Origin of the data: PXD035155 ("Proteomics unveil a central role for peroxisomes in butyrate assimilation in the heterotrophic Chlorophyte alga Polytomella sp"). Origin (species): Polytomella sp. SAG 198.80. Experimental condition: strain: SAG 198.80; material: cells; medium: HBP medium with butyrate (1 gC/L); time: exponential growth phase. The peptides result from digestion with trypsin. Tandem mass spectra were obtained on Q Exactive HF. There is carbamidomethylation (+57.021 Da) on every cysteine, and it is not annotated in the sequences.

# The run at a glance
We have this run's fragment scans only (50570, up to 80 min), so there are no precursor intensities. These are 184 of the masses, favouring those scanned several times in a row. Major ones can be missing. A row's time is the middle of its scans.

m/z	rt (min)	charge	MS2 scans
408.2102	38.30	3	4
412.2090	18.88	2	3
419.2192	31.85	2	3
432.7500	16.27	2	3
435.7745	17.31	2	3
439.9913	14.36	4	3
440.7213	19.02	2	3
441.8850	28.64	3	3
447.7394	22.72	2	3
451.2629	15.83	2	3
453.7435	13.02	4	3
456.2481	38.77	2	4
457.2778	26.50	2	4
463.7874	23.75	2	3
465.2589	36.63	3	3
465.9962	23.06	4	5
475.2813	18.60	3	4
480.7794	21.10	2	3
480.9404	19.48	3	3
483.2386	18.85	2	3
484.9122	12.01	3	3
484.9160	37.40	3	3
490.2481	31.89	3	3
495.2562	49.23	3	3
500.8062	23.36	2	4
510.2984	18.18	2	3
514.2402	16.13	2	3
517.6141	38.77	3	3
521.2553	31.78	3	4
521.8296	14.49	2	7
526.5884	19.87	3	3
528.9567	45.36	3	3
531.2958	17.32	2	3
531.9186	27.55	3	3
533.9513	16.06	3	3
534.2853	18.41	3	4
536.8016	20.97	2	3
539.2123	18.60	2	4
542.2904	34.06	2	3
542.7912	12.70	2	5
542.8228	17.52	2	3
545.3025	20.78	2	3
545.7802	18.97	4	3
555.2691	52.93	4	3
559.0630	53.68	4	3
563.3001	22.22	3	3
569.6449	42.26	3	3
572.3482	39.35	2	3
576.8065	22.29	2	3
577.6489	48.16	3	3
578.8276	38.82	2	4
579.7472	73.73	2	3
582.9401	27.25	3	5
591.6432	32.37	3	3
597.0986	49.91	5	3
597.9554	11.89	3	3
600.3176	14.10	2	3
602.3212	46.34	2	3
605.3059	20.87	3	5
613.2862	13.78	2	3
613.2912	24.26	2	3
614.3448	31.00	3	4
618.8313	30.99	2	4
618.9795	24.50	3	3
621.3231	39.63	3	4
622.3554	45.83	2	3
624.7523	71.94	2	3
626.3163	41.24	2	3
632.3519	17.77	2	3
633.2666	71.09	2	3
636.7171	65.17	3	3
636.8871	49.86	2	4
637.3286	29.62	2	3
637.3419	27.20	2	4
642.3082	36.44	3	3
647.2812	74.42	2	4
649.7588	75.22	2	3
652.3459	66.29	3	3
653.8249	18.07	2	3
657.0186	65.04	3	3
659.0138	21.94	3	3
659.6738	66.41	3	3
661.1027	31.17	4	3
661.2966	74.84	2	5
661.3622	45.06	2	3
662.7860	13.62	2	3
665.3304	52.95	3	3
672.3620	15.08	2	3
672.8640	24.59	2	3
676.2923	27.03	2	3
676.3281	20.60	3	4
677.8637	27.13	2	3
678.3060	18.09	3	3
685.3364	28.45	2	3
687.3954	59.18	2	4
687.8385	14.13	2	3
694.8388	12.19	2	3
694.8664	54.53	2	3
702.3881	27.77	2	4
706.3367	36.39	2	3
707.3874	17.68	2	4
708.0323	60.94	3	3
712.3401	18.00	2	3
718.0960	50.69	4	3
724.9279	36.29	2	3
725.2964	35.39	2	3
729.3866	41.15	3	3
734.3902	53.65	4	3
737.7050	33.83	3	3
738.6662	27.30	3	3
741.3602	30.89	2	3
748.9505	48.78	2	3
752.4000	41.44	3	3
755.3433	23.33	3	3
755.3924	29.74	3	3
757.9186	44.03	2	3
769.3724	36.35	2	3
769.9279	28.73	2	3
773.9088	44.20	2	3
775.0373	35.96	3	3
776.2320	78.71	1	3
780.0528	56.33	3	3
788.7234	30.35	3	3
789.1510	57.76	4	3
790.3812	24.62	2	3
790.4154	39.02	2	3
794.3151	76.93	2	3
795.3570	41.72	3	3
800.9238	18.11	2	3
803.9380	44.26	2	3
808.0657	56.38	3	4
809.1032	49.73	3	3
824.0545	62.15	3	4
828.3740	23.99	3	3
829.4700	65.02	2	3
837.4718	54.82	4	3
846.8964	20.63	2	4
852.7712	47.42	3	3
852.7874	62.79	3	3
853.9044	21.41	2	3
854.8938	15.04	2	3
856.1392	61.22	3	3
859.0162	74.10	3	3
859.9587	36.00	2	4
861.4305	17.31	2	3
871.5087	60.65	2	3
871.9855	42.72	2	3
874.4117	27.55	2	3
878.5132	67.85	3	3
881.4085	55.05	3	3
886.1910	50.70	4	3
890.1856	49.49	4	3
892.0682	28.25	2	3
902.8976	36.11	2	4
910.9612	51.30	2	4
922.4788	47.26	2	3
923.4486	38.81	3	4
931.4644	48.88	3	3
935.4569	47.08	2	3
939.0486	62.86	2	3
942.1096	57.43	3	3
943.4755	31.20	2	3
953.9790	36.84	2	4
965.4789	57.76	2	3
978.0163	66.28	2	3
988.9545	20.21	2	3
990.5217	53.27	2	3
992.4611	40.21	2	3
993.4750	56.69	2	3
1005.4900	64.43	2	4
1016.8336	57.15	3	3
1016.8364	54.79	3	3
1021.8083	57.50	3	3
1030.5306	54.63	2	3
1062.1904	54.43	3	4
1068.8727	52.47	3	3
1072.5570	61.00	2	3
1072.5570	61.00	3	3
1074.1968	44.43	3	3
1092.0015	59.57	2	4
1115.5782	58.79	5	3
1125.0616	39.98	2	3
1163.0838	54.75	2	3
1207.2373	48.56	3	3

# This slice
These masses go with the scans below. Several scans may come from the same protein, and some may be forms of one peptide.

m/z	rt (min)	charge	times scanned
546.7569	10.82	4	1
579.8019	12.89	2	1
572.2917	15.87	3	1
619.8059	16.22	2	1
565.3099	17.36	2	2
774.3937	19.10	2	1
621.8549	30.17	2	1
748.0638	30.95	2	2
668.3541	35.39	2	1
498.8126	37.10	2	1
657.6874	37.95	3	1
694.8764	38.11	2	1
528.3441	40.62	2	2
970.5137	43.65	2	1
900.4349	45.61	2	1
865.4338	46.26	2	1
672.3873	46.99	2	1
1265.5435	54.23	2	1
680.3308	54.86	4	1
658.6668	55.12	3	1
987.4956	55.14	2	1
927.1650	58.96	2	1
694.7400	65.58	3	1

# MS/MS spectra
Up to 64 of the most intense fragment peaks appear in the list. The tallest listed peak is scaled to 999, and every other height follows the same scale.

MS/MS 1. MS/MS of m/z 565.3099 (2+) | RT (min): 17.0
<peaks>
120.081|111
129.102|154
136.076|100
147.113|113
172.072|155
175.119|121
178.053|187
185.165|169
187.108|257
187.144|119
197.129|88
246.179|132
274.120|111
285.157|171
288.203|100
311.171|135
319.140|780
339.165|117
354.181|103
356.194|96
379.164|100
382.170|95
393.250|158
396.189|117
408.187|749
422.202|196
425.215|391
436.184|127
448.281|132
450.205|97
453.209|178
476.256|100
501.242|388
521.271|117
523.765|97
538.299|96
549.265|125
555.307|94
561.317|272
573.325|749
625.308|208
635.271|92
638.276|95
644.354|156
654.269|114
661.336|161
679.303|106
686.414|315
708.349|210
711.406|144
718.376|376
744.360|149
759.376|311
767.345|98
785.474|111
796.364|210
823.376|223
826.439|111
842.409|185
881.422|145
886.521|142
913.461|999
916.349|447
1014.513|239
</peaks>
Fragment matches: {"573.325": "y5", "686.414": "y6", "129.102": "y1-H2O", "886.521": "y8", "147.113": "y1", "785.474": "y7", "555.307": "y5-H2O"}
Likeliest peptide: NETVLPTVEK (good)
From: FAD-binding PCMH-type domain-containing protein (PPAR00522_LOCUS5115, A0A7S0UPY4, Polytomella parva)

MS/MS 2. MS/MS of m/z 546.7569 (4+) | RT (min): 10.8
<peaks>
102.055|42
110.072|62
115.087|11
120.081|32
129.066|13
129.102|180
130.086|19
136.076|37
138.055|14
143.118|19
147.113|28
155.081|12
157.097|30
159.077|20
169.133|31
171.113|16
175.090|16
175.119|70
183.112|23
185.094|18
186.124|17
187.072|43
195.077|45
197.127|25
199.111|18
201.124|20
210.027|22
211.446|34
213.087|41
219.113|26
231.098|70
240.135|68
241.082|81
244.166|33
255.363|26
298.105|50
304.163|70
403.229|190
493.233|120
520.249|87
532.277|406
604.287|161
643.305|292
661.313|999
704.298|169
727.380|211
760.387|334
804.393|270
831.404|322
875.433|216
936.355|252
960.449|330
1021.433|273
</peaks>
Fragment matches: {"661.313": "y5", "532.277": "y4", "760.387": "y6", "960.449": "y8", "831.404": "y7", "643.305": "y5-H2O", "1021.433": "b9-H2O", "403.229": "y3", "704.298": "b13-NH3++", "241.082": "b2-H2O", "304.163": "y2", "175.119": "y1", "231.098": "a2", "110.072": "imm. H", "298.105": "b3-H2O", "187.072": "int(EG)", "102.055": "a1", "159.077": "int(EG-CO)", "143.118": "int(AV-CO)", "186.124": "int(GK)", "171.113": "int(AV)", "129.066": "int(AG)"}
Likeliest peptide: EEGEEKEHAGKEAVEEVER (good)
From: FAD-binding PCMH-type domain-containing protein (PPAR00522_LOCUS5115, A0A7S0UPY4, Polytomella parva)

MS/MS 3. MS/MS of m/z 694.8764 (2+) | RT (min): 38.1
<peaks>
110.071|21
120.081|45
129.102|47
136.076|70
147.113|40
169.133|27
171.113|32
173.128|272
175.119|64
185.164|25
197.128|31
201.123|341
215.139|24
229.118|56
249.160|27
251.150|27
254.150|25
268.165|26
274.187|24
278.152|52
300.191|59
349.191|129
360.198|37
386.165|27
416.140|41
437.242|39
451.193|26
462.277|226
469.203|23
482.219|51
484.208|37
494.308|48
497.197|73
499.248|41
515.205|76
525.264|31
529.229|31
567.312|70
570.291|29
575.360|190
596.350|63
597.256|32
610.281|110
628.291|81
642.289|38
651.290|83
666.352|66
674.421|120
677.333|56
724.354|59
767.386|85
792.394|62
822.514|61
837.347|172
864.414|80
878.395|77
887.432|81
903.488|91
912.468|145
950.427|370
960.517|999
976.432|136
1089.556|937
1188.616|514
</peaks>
Fragment matches: {"960.517": "y9", "1089.556": "y10", "1188.616": "y11", "201.123": "b2", "173.128": "a2", "462.277": "y4", "575.360": "y5", "349.191": "y3", "674.421": "y6", "903.488": "y8", "300.191": "b3", "229.118": "int(VE)", "278.152": "y2", "129.102": "y1-H2O", "416.140": "int(EGND)", "147.113": "y1", "386.165": "int(GNDV)"}
Likeliest peptide: SLVEGNDVLLAMK (firm)
From: Glutaredoxin (PPAR00522_LOCUS16076, A0A7S0VBN1, Polytomella parva)

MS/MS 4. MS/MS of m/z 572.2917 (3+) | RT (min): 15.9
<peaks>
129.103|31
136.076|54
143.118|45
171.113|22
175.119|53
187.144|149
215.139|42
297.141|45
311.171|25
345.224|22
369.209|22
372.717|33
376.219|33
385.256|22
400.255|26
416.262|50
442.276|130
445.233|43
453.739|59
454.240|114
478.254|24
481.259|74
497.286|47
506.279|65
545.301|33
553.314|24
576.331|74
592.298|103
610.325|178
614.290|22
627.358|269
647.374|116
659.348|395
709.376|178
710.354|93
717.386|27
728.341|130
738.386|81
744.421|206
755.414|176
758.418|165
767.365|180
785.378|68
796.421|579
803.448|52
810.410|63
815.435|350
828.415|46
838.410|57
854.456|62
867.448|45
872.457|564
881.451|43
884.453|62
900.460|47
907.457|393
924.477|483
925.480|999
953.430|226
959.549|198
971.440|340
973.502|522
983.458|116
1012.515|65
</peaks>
Fragment matches: {"971.440": "b9", "953.430": "b9-H2O", "744.421": "y7", "767.365": "b7-H2O", "647.374": "y6", "592.298": "y12-H2O++", "710.354": "b6-H2O", "576.331": "y5", "785.378": "b7", "838.410": "b8-H2O", "215.139": "a2", "372.717": "y7++", "376.219": "y3", "129.103": "y1-H2O"}
Likeliest peptide: ELDRVDGADPASLTQK (good)
From: Glutaredoxin (PPAR00522_LOCUS16076, A0A7S0VBN1, Polytomella parva)

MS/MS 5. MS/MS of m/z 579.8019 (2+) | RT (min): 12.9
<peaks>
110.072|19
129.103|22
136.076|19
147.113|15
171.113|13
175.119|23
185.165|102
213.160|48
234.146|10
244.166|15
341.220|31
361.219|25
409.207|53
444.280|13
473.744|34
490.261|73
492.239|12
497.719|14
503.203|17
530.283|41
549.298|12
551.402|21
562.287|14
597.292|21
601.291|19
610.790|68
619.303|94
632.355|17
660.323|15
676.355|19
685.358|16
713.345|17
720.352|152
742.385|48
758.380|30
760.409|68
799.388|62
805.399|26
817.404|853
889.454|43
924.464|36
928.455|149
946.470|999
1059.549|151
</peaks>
Fragment matches: {"817.404": "y7", "720.352": "y6", "185.165": "a2", "619.303": "y5", "490.261": "y4", "799.388": "y7-H2O", "409.207": "y7++", "213.160": "b2", "361.219": "y3", "175.119": "y1", "601.291": "y5-H2O"}
Likeliest peptide: VLEPTEESVR (firm)
From: PIN domain-containing protein (PPAR00522_LOCUS3905, A0A7S0YFH1, Polytomella parva)

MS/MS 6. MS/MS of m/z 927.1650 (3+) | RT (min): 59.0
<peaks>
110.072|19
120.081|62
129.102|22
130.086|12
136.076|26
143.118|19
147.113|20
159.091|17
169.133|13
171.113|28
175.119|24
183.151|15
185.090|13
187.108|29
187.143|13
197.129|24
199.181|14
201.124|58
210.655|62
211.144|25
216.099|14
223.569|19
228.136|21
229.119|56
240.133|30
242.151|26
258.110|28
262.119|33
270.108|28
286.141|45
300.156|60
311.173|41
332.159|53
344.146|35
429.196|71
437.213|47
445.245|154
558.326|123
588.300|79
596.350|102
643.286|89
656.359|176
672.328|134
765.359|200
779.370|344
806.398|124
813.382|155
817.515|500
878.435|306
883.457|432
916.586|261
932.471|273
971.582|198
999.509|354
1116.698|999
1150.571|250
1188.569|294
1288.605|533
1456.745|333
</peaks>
Fragment matches: {"1116.698": "y10", "1288.605": "b12", "817.515": "y7", "999.509": "b9", "916.586": "y8", "656.359": "b6", "445.245": "int(PSFI)", "558.326": "int(PSFII)", "429.196": "b4", "120.081": "imm. F", "300.156": "b3", "201.124": "a2", "229.119": "b2", "332.159": "int(PSF)", "344.146": "int(VED)", "262.119": "int(FN)", "187.108": "int(VS)", "197.129": "int(VP)", "129.102": "y1-H2O", "228.136": "int(NI)", "147.113": "y1", "185.090": "int(PS)", "187.143": "y3++", "169.133": "int(VP-CO)", "130.086": "y1-NH3"}
Likeliest peptide: VEAEKVEDVSSDFNITVVPSFIILK at M+1 (good)
From: Glutaredoxin (PPAR00522_LOCUS16076, A0A7S0VBN1, Polytomella parva)

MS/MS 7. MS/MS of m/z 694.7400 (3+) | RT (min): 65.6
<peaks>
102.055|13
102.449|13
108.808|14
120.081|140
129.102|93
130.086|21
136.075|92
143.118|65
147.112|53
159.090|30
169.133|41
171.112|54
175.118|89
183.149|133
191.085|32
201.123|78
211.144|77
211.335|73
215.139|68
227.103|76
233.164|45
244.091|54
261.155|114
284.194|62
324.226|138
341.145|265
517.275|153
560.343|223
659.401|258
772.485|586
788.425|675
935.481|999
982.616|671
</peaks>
Fragment matches: {"982.616": "y9", "772.485": "y7", "659.401": "y6", "560.343": "y5", "324.226": "int(PIL)", "261.155": "y2", "129.102": "y1-H2O", "143.118": "a2", "284.194": "b3", "171.112": "b2", "147.112": "y1", "130.086": "y1-NH3", "102.055": "imm. E"}
Likeliest peptide: GLLDLEGTSLTPILVSLVNK (good)
From: diphosphoinositol-pentakisphosphate 1-kinase (PPAR00522_LOCUS11353, A0A7S0YGF6, Polytomella parva)

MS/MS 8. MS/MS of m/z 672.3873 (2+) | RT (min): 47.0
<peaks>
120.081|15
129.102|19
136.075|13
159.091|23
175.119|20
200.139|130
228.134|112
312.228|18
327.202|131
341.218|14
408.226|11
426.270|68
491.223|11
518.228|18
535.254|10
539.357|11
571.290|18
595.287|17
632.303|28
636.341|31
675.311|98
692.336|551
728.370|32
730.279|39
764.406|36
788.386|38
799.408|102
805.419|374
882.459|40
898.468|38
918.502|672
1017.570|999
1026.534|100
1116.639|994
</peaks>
Fragment matches: {"1017.570": "y9", "1116.639": "y10", "918.502": "y8", "692.336": "y6", "805.419": "y7", "327.202": "b3", "200.139": "a2", "228.134": "b2", "675.311": "y6-NH3", "426.270": "b4", "788.386": "y7-NH3", "175.119": "y1", "312.228": "int(IVV)", "518.228": "int(PSFGE)", "595.287": "y5", "120.081": "imm. F", "491.223": "y4-NH3", "539.357": "b5"}
Likeliest peptide: NIVVILPSFGER (firm)
From: Cysteine synthase (A6XGU8, Polytomella parva)

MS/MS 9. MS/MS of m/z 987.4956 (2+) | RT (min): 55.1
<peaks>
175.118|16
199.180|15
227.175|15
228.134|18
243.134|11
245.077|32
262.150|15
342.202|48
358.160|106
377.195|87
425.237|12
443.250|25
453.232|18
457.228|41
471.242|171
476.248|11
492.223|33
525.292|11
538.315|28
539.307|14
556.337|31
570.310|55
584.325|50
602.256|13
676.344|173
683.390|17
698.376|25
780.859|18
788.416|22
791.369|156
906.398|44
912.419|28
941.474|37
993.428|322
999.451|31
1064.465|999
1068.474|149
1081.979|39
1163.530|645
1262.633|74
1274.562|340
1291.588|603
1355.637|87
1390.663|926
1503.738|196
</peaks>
Fragment matches: {"1064.465": "y10", "1390.663": "y13", "1163.530": "y11", "1291.588": "y12", "1274.562": "y12-NH3", "993.428": "y9", "1503.738": "y14", "676.344": "y6", "471.242": "b4", "791.369": "y7", "358.160": "int(LDE)", "377.195": "y3", "584.325": "b5", "342.202": "b3", "906.398": "y8", "457.228": "int(DEIV)", "492.223": "y4", "245.077": "int(DE)", "443.250": "a4", "453.232": "b4-H2O", "228.134": "int(VQ)", "683.390": "b6", "175.118": "y1", "199.180": "a2", "227.175": "b2", "243.134": "int(EI)"}
Likeliest peptide: ILDEIVQVASDDAIDMAR (firm)
From: Cysteine synthase (A6XGU8, Polytomella parva)

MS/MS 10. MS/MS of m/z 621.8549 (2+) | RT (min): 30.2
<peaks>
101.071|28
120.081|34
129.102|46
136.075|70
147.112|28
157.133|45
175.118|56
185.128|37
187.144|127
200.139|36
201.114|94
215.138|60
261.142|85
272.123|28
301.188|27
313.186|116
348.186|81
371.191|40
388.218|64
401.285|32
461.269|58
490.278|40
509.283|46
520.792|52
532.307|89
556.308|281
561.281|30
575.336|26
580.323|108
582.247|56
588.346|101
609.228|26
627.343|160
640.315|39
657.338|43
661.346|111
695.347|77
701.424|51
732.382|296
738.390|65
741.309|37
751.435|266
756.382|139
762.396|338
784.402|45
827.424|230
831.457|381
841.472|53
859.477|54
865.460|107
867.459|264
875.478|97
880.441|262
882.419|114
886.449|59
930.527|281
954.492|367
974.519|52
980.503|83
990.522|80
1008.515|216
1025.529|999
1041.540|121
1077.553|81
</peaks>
Fragment matches: {"831.457": "y8", "732.382": "y7", "930.527": "y9", "1041.540": "y10-NH3", "313.186": "b3", "661.346": "y6", "532.307": "y5", "348.186": "y3", "461.269": "y4", "520.792": "y10-H2O++", "129.102": "y1-H2O", "157.133": "a2", "371.191": "int(VAEA)", "185.128": "b2", "272.123": "int(AEA)", "147.112": "y1", "101.071": "imm. Q"}
Likeliest peptide: ALQVVAEALSNK (firm)
From: Glutaredoxin (PPAR00522_LOCUS16076, A0A7S0VBN1, Polytomella parva)

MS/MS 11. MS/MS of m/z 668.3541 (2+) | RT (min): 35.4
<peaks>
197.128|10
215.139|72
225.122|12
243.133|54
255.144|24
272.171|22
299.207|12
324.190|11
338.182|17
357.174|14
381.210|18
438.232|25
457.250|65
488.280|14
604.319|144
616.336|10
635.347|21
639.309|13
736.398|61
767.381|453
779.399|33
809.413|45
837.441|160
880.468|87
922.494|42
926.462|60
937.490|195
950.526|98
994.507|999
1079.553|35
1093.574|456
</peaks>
Fragment matches: {"837.441": "y7", "950.526": "y8", "736.398": "y6", "635.347": "y5", "488.280": "y4"}
Likeliest peptide: AANELTTFAELR (good)
From: FAD-binding PCMH-type domain-containing protein (PPAR00522_LOCUS5115, A0A7S0UPY4, Polytomella parva)

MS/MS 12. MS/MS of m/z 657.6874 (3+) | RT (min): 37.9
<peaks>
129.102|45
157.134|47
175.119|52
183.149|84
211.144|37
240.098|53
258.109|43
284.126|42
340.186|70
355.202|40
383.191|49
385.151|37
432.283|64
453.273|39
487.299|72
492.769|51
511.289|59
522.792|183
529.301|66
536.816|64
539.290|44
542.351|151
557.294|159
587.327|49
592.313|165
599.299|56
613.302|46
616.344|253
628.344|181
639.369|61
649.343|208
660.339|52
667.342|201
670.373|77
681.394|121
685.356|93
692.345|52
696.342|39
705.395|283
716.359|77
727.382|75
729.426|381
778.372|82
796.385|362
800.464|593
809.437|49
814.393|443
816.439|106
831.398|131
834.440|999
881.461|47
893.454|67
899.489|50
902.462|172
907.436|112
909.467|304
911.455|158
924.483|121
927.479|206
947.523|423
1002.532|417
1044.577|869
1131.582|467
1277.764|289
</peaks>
Fragment matches: {"834.440": "y7", "1044.577": "y9", "814.393": "b7", "947.523": "y8", "796.385": "b7-H2O", "909.467": "b8-H2O", "705.395": "y6", "927.479": "b8", "667.342": "b6-H2O", "522.792": "y9++", "592.313": "y5", "685.356": "b6", "183.149": "int(IP-CO)", "670.373": "y12-H2O++", "340.186": "int(EIP)", "432.283": "y4", "240.098": "b2-H2O", "899.489": "a8", "613.302": "int(PIELC)", "129.102": "y1-H2O", "258.109": "b2", "453.273": "int(EIPI)", "211.144": "int(IP)"}
Likeliest peptide: EQIDKAEIPIELCTLAK (firm)
From: V-type proton ATPase subunit a (PPAR00522_LOCUS17434, A0A7S0VAI9, Polytomella parva)

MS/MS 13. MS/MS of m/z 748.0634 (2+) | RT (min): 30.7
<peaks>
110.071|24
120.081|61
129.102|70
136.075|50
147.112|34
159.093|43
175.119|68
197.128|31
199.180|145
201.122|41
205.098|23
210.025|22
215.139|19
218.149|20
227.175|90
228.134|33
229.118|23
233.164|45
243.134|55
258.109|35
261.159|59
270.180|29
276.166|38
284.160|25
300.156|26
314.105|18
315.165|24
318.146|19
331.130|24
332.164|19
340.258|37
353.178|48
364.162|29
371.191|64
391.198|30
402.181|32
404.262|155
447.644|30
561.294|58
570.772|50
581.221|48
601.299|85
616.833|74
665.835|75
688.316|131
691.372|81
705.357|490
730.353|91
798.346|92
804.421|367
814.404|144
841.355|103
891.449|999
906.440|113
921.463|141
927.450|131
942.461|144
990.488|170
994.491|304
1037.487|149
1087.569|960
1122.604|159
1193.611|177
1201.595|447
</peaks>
Fragment matches: no ion series assigned
Likeliest peptide: unassigned

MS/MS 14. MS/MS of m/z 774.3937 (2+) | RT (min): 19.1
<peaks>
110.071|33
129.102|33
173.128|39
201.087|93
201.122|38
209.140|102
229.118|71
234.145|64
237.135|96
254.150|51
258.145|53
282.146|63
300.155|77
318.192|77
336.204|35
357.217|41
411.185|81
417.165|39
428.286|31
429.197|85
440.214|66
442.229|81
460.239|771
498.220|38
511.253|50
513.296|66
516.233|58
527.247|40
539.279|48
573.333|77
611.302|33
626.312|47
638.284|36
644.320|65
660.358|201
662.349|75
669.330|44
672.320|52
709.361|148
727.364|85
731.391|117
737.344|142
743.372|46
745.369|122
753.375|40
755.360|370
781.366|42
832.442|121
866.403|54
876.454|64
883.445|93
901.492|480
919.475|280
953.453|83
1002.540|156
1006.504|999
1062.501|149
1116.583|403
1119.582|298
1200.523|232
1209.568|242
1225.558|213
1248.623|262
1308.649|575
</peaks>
Fragment matches: {"1006.504": "y10", "460.239": "y4", "1119.582": "y11", "919.475": "y9", "1248.623": "y12", "660.358": "y6", "832.442": "y8", "731.391": "y7", "201.087": "b2", "429.197": "b4", "411.185": "b4-H2O", "442.229": "y4-H2O", "300.155": "b3", "229.118": "int(VE)", "234.145": "y2", "282.146": "b3-H2O", "173.128": "int(IS-CO)", "201.122": "int(IS)", "611.302": "b6-H2O", "129.102": "y1-H2O"}
Likeliest peptide: EAVEISSTASLPESK (firm)
From: V-type proton ATPase subunit a (PPAR00522_LOCUS17434, A0A7S0VAI9, Polytomella parva)

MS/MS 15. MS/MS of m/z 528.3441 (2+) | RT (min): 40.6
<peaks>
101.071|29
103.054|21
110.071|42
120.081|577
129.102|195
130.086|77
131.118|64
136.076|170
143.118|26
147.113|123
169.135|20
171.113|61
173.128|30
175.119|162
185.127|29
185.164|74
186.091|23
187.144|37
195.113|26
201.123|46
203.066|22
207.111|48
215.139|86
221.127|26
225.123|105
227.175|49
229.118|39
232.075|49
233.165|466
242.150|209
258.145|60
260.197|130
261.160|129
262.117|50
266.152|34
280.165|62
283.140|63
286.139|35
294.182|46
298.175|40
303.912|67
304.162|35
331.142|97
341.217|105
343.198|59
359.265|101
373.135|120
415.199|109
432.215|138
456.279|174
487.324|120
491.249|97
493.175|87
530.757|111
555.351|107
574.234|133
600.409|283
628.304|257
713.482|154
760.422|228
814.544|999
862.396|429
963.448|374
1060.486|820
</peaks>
Fragment matches: {"814.544": "y7", "600.409": "y5", "242.150": "b2", "129.102": "y1-H2O", "456.279": "b4", "260.197": "y2", "147.113": "y1", "487.324": "y4", "225.123": "b2-NH3", "341.217": "int(LQV)", "359.265": "y3", "130.086": "y1-NH3", "343.198": "b3", "101.071": "imm. Q"}
Likeliest peptide: IQTLLQVLK (firm)
From: FAD-binding PCMH-type domain-containing protein (PPAR00522_LOCUS5115, A0A7S0UPY4, Polytomella parva)

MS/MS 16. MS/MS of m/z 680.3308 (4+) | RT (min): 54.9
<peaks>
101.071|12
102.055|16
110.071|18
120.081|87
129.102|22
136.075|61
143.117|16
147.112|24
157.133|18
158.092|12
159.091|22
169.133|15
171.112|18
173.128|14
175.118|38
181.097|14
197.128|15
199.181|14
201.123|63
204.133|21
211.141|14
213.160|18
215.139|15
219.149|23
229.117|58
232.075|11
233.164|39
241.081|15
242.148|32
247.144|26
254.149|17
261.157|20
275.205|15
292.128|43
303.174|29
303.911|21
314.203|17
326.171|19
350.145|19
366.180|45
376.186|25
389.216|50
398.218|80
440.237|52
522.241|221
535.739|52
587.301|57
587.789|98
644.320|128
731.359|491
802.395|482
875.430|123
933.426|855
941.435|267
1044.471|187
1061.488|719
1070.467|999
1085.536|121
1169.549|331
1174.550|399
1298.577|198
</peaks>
Fragment matches: {"1070.467": "b9", "933.426": "y8", "1061.488": "y9", "731.359": "y6", "802.395": "y7", "1174.550": "y10", "1169.549": "b10", "941.435": "b8", "522.241": "y9-H2O++", "1298.577": "b11", "1044.471": "y9-NH3", "644.320": "y5", "587.789": "y10++", "120.081": "imm. F", "398.218": "b3", "201.123": "int(EV-CO)", "229.117": "int(EV)", "587.301": "y4", "535.739": "b9++", "440.237": "y3", "389.216": "int(FLQ)", "366.180": "y6++", "292.128": "int(SGF)", "233.164": "a2", "175.118": "y1", "242.148": "int(LQ)", "303.174": "y2", "247.144": "int(VF)", "376.186": "int(EVF)", "219.149": "int(VF-CO)", "261.157": "b2", "110.071": "imm. H", "102.055": "imm. E", "158.092": "y1-NH3", "101.071": "imm. Q"}
Likeliest peptide: IFHPETSEEVEVFLQMASGFHQR (firm)
From: FAD-binding PCMH-type domain-containing protein (PPAR00522_LOCUS5115, A0A7S0UPY4, Polytomella parva)

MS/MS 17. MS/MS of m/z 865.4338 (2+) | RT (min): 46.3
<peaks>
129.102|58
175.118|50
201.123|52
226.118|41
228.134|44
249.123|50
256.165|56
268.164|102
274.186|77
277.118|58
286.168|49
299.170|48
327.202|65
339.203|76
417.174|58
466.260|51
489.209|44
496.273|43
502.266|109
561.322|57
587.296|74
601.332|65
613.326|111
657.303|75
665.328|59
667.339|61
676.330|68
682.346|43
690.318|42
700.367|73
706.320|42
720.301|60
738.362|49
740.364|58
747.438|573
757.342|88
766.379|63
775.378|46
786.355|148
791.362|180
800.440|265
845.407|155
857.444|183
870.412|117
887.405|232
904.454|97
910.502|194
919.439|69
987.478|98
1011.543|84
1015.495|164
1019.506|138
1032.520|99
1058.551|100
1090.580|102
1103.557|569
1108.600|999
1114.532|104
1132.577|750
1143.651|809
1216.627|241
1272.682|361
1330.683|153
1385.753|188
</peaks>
Fragment matches: {"1108.600": "y9", "747.438": "y6", "910.502": "y7", "502.266": "int(YPQL)", "1090.580": "y9-H2O", "1011.543": "y8", "339.203": "int(PQL)", "700.367": "int(PTYPQL)", "601.332": "int(PQLYV)", "277.118": "b2", "417.174": "b4-H2O", "129.102": "y1-H2O", "249.123": "a2"}
Likeliest peptide: EFASWPTYPQLYVK at M+1 (good)
From: Glutaredoxin (PPAR00522_LOCUS16076, A0A7S0VBN1, Polytomella parva)

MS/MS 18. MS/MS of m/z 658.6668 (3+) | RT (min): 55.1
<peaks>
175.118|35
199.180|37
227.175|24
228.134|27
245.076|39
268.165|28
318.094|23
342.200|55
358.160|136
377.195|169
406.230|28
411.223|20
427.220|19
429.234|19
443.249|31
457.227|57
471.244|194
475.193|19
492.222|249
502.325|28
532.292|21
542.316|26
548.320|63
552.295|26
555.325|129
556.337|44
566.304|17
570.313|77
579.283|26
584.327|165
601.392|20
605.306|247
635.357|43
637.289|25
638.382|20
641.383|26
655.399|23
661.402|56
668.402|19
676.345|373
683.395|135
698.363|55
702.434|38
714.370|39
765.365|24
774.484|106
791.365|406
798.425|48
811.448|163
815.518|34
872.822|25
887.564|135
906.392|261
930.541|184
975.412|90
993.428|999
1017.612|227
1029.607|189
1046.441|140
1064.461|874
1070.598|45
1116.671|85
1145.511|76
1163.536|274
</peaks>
Same neutral mass as scan 9, in a different charge state and at about the same time. The peaks in common include scan 9's y3, y4, y6, y7, y8, y9, y10 and y11.
Fragment matches: {"993.428": "y9", "1064.461": "y10", "791.365": "y7", "676.345": "y6", "1163.536": "y11", "906.392": "y8", "492.222": "y4", "605.306": "y5", "471.244": "b4", "377.195": "y3", "584.327": "b5", "811.448": "b7", "358.160": "int(LDE)", "683.395": "b6", "975.412": "y9-H2O", "1145.511": "y11-H2O", "457.227": "int(DEIV)", "342.200": "b3", "556.337": "a5", "245.076": "int(DE)", "199.180": "a2", "175.118": "y1", "443.249": "a4", "228.134": "int(VQ)", "637.289": "y12-H2O++", "227.175": "b2", "655.399": "a6", "318.094": "int(SDD)", "475.193": "y4-NH3"}
Likeliest peptide: ILDEIVQVASDDAIDMAR (firm)
From: Cysteine synthase (A6XGU8, Polytomella parva)

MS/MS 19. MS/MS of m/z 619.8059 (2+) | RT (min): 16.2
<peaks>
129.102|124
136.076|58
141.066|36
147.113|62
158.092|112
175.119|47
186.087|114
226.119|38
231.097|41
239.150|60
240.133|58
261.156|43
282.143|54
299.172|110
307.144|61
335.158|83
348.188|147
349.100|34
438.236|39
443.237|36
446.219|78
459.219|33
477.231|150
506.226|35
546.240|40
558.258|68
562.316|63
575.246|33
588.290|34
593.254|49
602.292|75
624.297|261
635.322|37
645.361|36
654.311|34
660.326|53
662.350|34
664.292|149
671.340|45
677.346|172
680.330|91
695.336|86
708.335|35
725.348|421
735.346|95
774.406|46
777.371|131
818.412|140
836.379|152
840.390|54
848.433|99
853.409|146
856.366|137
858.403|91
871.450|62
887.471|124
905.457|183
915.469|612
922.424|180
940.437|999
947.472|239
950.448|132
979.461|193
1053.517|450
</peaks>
Fragment matches: {"940.437": "y8", "1053.517": "y9", "725.348": "y6", "624.297": "y5", "922.424": "y8-H2O", "836.379": "y7-NH3", "477.231": "y4", "348.188": "y3", "853.409": "y7", "129.102": "y1-H2O", "186.087": "b2", "158.092": "a2", "299.172": "b3", "147.113": "y1", "282.143": "b3-NH3", "261.156": "y2", "506.226": "int(QTFE)", "459.219": "y4-H2O"}
Likeliest peptide: NALSQTFESNK (firm)
From: Glutaredoxin (PPAR00522_LOCUS16076, A0A7S0VBN1, Polytomella parva)

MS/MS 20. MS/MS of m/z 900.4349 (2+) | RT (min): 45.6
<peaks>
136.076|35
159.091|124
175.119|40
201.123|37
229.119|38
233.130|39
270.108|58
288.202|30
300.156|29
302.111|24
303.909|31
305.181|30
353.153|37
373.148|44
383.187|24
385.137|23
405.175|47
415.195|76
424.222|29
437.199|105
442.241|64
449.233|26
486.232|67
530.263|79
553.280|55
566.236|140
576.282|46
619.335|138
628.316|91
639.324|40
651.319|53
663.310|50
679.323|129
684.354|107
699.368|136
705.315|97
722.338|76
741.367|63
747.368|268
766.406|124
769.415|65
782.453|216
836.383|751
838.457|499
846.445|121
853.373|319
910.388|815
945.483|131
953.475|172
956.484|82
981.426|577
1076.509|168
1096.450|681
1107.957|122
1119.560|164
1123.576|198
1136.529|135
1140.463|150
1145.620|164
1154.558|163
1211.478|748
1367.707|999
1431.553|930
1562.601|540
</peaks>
Fragment matches: {"1367.707": "y12", "838.457": "y7", "1123.576": "y10", "953.475": "y8", "1154.558": "b11-H2O", "159.091": "imm. W", "684.354": "y12++", "628.316": "y5", "530.263": "int(PFGLD)", "415.195": "int(GPYP)", "442.241": "y4", "270.108": "b3", "136.076": "imm. Y", "305.181": "y3", "424.222": "y4-H2O"}
Likeliest peptide: DGPYPFGLDPIWHGTK (good)
From: V-type proton ATPase subunit a (PPAR00522_LOCUS17434, A0A7S0VAI9, Polytomella parva)

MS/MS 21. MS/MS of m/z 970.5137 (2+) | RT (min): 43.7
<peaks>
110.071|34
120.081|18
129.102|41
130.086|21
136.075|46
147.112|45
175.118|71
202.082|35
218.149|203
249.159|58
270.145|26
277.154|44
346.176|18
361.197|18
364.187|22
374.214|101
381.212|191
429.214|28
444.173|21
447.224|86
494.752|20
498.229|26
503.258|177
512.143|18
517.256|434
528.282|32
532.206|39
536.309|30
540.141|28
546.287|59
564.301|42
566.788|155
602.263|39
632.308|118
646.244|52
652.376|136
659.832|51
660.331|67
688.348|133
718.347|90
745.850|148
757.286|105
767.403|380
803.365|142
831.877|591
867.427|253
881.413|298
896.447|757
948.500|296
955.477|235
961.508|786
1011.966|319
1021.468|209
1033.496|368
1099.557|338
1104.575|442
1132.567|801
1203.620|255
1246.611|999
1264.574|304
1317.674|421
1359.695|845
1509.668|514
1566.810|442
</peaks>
Fragment matches: {"1246.611": "y10-NH3", "1359.695": "y11-NH3", "961.508": "p-H2O++", "1566.810": "b13", "1099.557": "y9-NH3", "503.258": "y4", "632.308": "y5", "374.214": "y3", "447.224": "b4-H2O", "175.118": "y1", "546.287": "b5-H2O", "249.159": "a2", "136.075": "imm. Y", "277.154": "b2", "564.301": "b5", "536.309": "a5", "364.187": "b3", "346.176": "b3-H2O", "120.081": "imm. F"}
Likeliest peptide: YLSTVLFQSLREEAQR (good)
From: Cysteine synthase (A6XGU8, Polytomella parva)

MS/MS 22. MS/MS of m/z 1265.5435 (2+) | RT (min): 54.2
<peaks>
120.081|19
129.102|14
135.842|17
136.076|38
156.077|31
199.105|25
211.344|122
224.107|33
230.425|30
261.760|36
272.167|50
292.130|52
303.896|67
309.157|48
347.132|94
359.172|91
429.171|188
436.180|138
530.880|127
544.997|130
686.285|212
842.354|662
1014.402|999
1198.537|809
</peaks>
Fragment matches: {"1014.402": "y10", "1198.537": "y12", "842.354": "y8", "686.285": "y6", "429.171": "y4", "359.172": "int(PFN)", "292.130": "int(GYA)", "136.076": "imm. Y", "156.077": "y1", "120.081": "imm. F"}
Likeliest peptide: GDGYAFTPFNFDAIGDGVEQGSEH (good)
From: V-type proton ATPase subunit a (PPAR00522_LOCUS17434, A0A7S0VAI9, Polytomella parva)

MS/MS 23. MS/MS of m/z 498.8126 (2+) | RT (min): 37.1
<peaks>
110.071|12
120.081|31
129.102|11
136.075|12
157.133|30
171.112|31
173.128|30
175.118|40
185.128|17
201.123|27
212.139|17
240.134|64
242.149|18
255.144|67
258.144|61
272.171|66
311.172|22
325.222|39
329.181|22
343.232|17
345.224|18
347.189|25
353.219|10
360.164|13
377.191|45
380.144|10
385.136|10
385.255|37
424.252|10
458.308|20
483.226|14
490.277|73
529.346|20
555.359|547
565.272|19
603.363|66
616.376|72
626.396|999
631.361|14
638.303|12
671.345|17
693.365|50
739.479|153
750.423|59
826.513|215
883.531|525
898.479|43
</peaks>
Fragment matches: {"626.396": "y6", "555.359": "y5", "883.531": "y9", "826.513": "y8", "739.479": "y7", "255.144": "y2-NH3", "272.171": "y2", "240.134": "b3-H2O", "258.144": "b3", "175.118": "y1", "385.255": "y3", "171.112": "b2", "157.133": "int(IA-CO)", "173.128": "int(SI-CO)", "201.123": "int(SI)", "329.181": "int(GSIA)", "242.149": "int(IAG)", "185.128": "int(IA)", "424.252": "b5-H2O", "353.219": "b4-H2O"}
Likeliest peptide: LGSIAGLIPR (firm)
From: V-type proton ATPase subunit a (PPAR00522_LOCUS17434, A0A7S0VAI9, Polytomella parva)

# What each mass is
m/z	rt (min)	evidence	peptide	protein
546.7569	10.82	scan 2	EEGEEKEHAGKEAVEEVER	FAD-binding PCMH-type domain-containing protein (A0A7S0UPY4)
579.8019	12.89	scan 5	VLEPTEESVR	PIN domain-containing protein (A0A7S0YFH1)
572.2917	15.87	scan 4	ELDRVDGADPASLTQK	Glutaredoxin (A0A7S0VBN1)
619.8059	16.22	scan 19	NALSQTFESNK	Glutaredoxin (A0A7S0VBN1)
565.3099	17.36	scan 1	NETVLPTVEK	FAD-binding PCMH-type domain-containing protein (A0A7S0UPY4)
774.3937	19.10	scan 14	EAVEISSTASLPESK	V-type proton ATPase subunit a (A0A7S0VAI9)
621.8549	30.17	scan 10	ALQVVAEALSNK	Glutaredoxin (A0A7S0VBN1)
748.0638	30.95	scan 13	no label	-
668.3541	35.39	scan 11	AANELTTFAELR	FAD-binding PCMH-type domain-containing protein (A0A7S0UPY4)
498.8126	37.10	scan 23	LGSIAGLIPR	V-type proton ATPase subunit a (A0A7S0VAI9)
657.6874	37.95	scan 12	EQIDKAEIPIELCTLAK	V-type proton ATPase subunit a (A0A7S0VAI9)
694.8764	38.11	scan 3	SLVEGNDVLLAMK	Glutaredoxin (A0A7S0VBN1)
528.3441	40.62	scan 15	IQTLLQVLK	FAD-binding PCMH-type domain-containing protein (A0A7S0UPY4)
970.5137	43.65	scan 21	YLSTVLFQSLREEAQR	Cysteine synthase (A6XGU8)
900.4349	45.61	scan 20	DGPYPFGLDPIWHGTK	V-type proton ATPase subunit a (A0A7S0VAI9)
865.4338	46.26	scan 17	EFASWPTYPQLYVK at M+1	Glutaredoxin (A0A7S0VBN1)
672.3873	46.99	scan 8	NIVVILPSFGER	Cysteine synthase (A6XGU8)
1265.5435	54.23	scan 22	GDGYAFTPFNFDAIGDGVEQGSEH	V-type proton ATPase subunit a (A0A7S0VAI9)
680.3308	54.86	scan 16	IFHPETSEEVEVFLQMASGFHQR	FAD-binding PCMH-type domain-containing protein (A0A7S0UPY4)
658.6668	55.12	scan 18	ILDEIVQVASDDAIDMAR	Cysteine synthase (A6XGU8)
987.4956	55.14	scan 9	ILDEIVQVASDDAIDMAR	Cysteine synthase (A6XGU8)
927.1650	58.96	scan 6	VEAEKVEDVSSDFNITVVPSFIILK at M+1	Glutaredoxin (A0A7S0VBN1)
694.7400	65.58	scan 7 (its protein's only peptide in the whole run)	GLLDLEGTSLTPILVSLVNK	diphosphoinositol-pentakisphosphate 1-kinase (A0A7S0YGF6) (rests on one peptide)

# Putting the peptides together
- Scans 1, 2, 11, 15 and 16: 5 peptides of FAD-binding PCMH-type domain-containing protein (PPAR00522_LOCUS5115, A0A7S0UPY4, Polytomella parva). These scans cover residues 148-170, 217-225, 400-411, 634-652 and 701-710 of its 722 residues.
- Scans 3, 4, 6, 10, 17 and 19: 6 peptides of Glutaredoxin (PPAR00522_LOCUS16076, A0A7S0VBN1, Polytomella parva). These scans cover residues 11-21, 37-48, 56-80, 84-99, 118-130 and 172-185 of its 326 residues.
- Scans 8, 9, 18 and 21: 3 peptides of Cysteine synthase (A6XGU8, Polytomella parva). These scans cover residues 13-30 and 64-91 of its 96 residues.
- Scans 12, 14, 20, 22 and 23: 5 peptides of V-type proton ATPase subunit a (PPAR00522_LOCUS17434, A0A7S0VAI9, Polytomella parva). These scans cover residues 80-96, 153-167, 196-205, 534-549 and 838-861 of its 861 residues.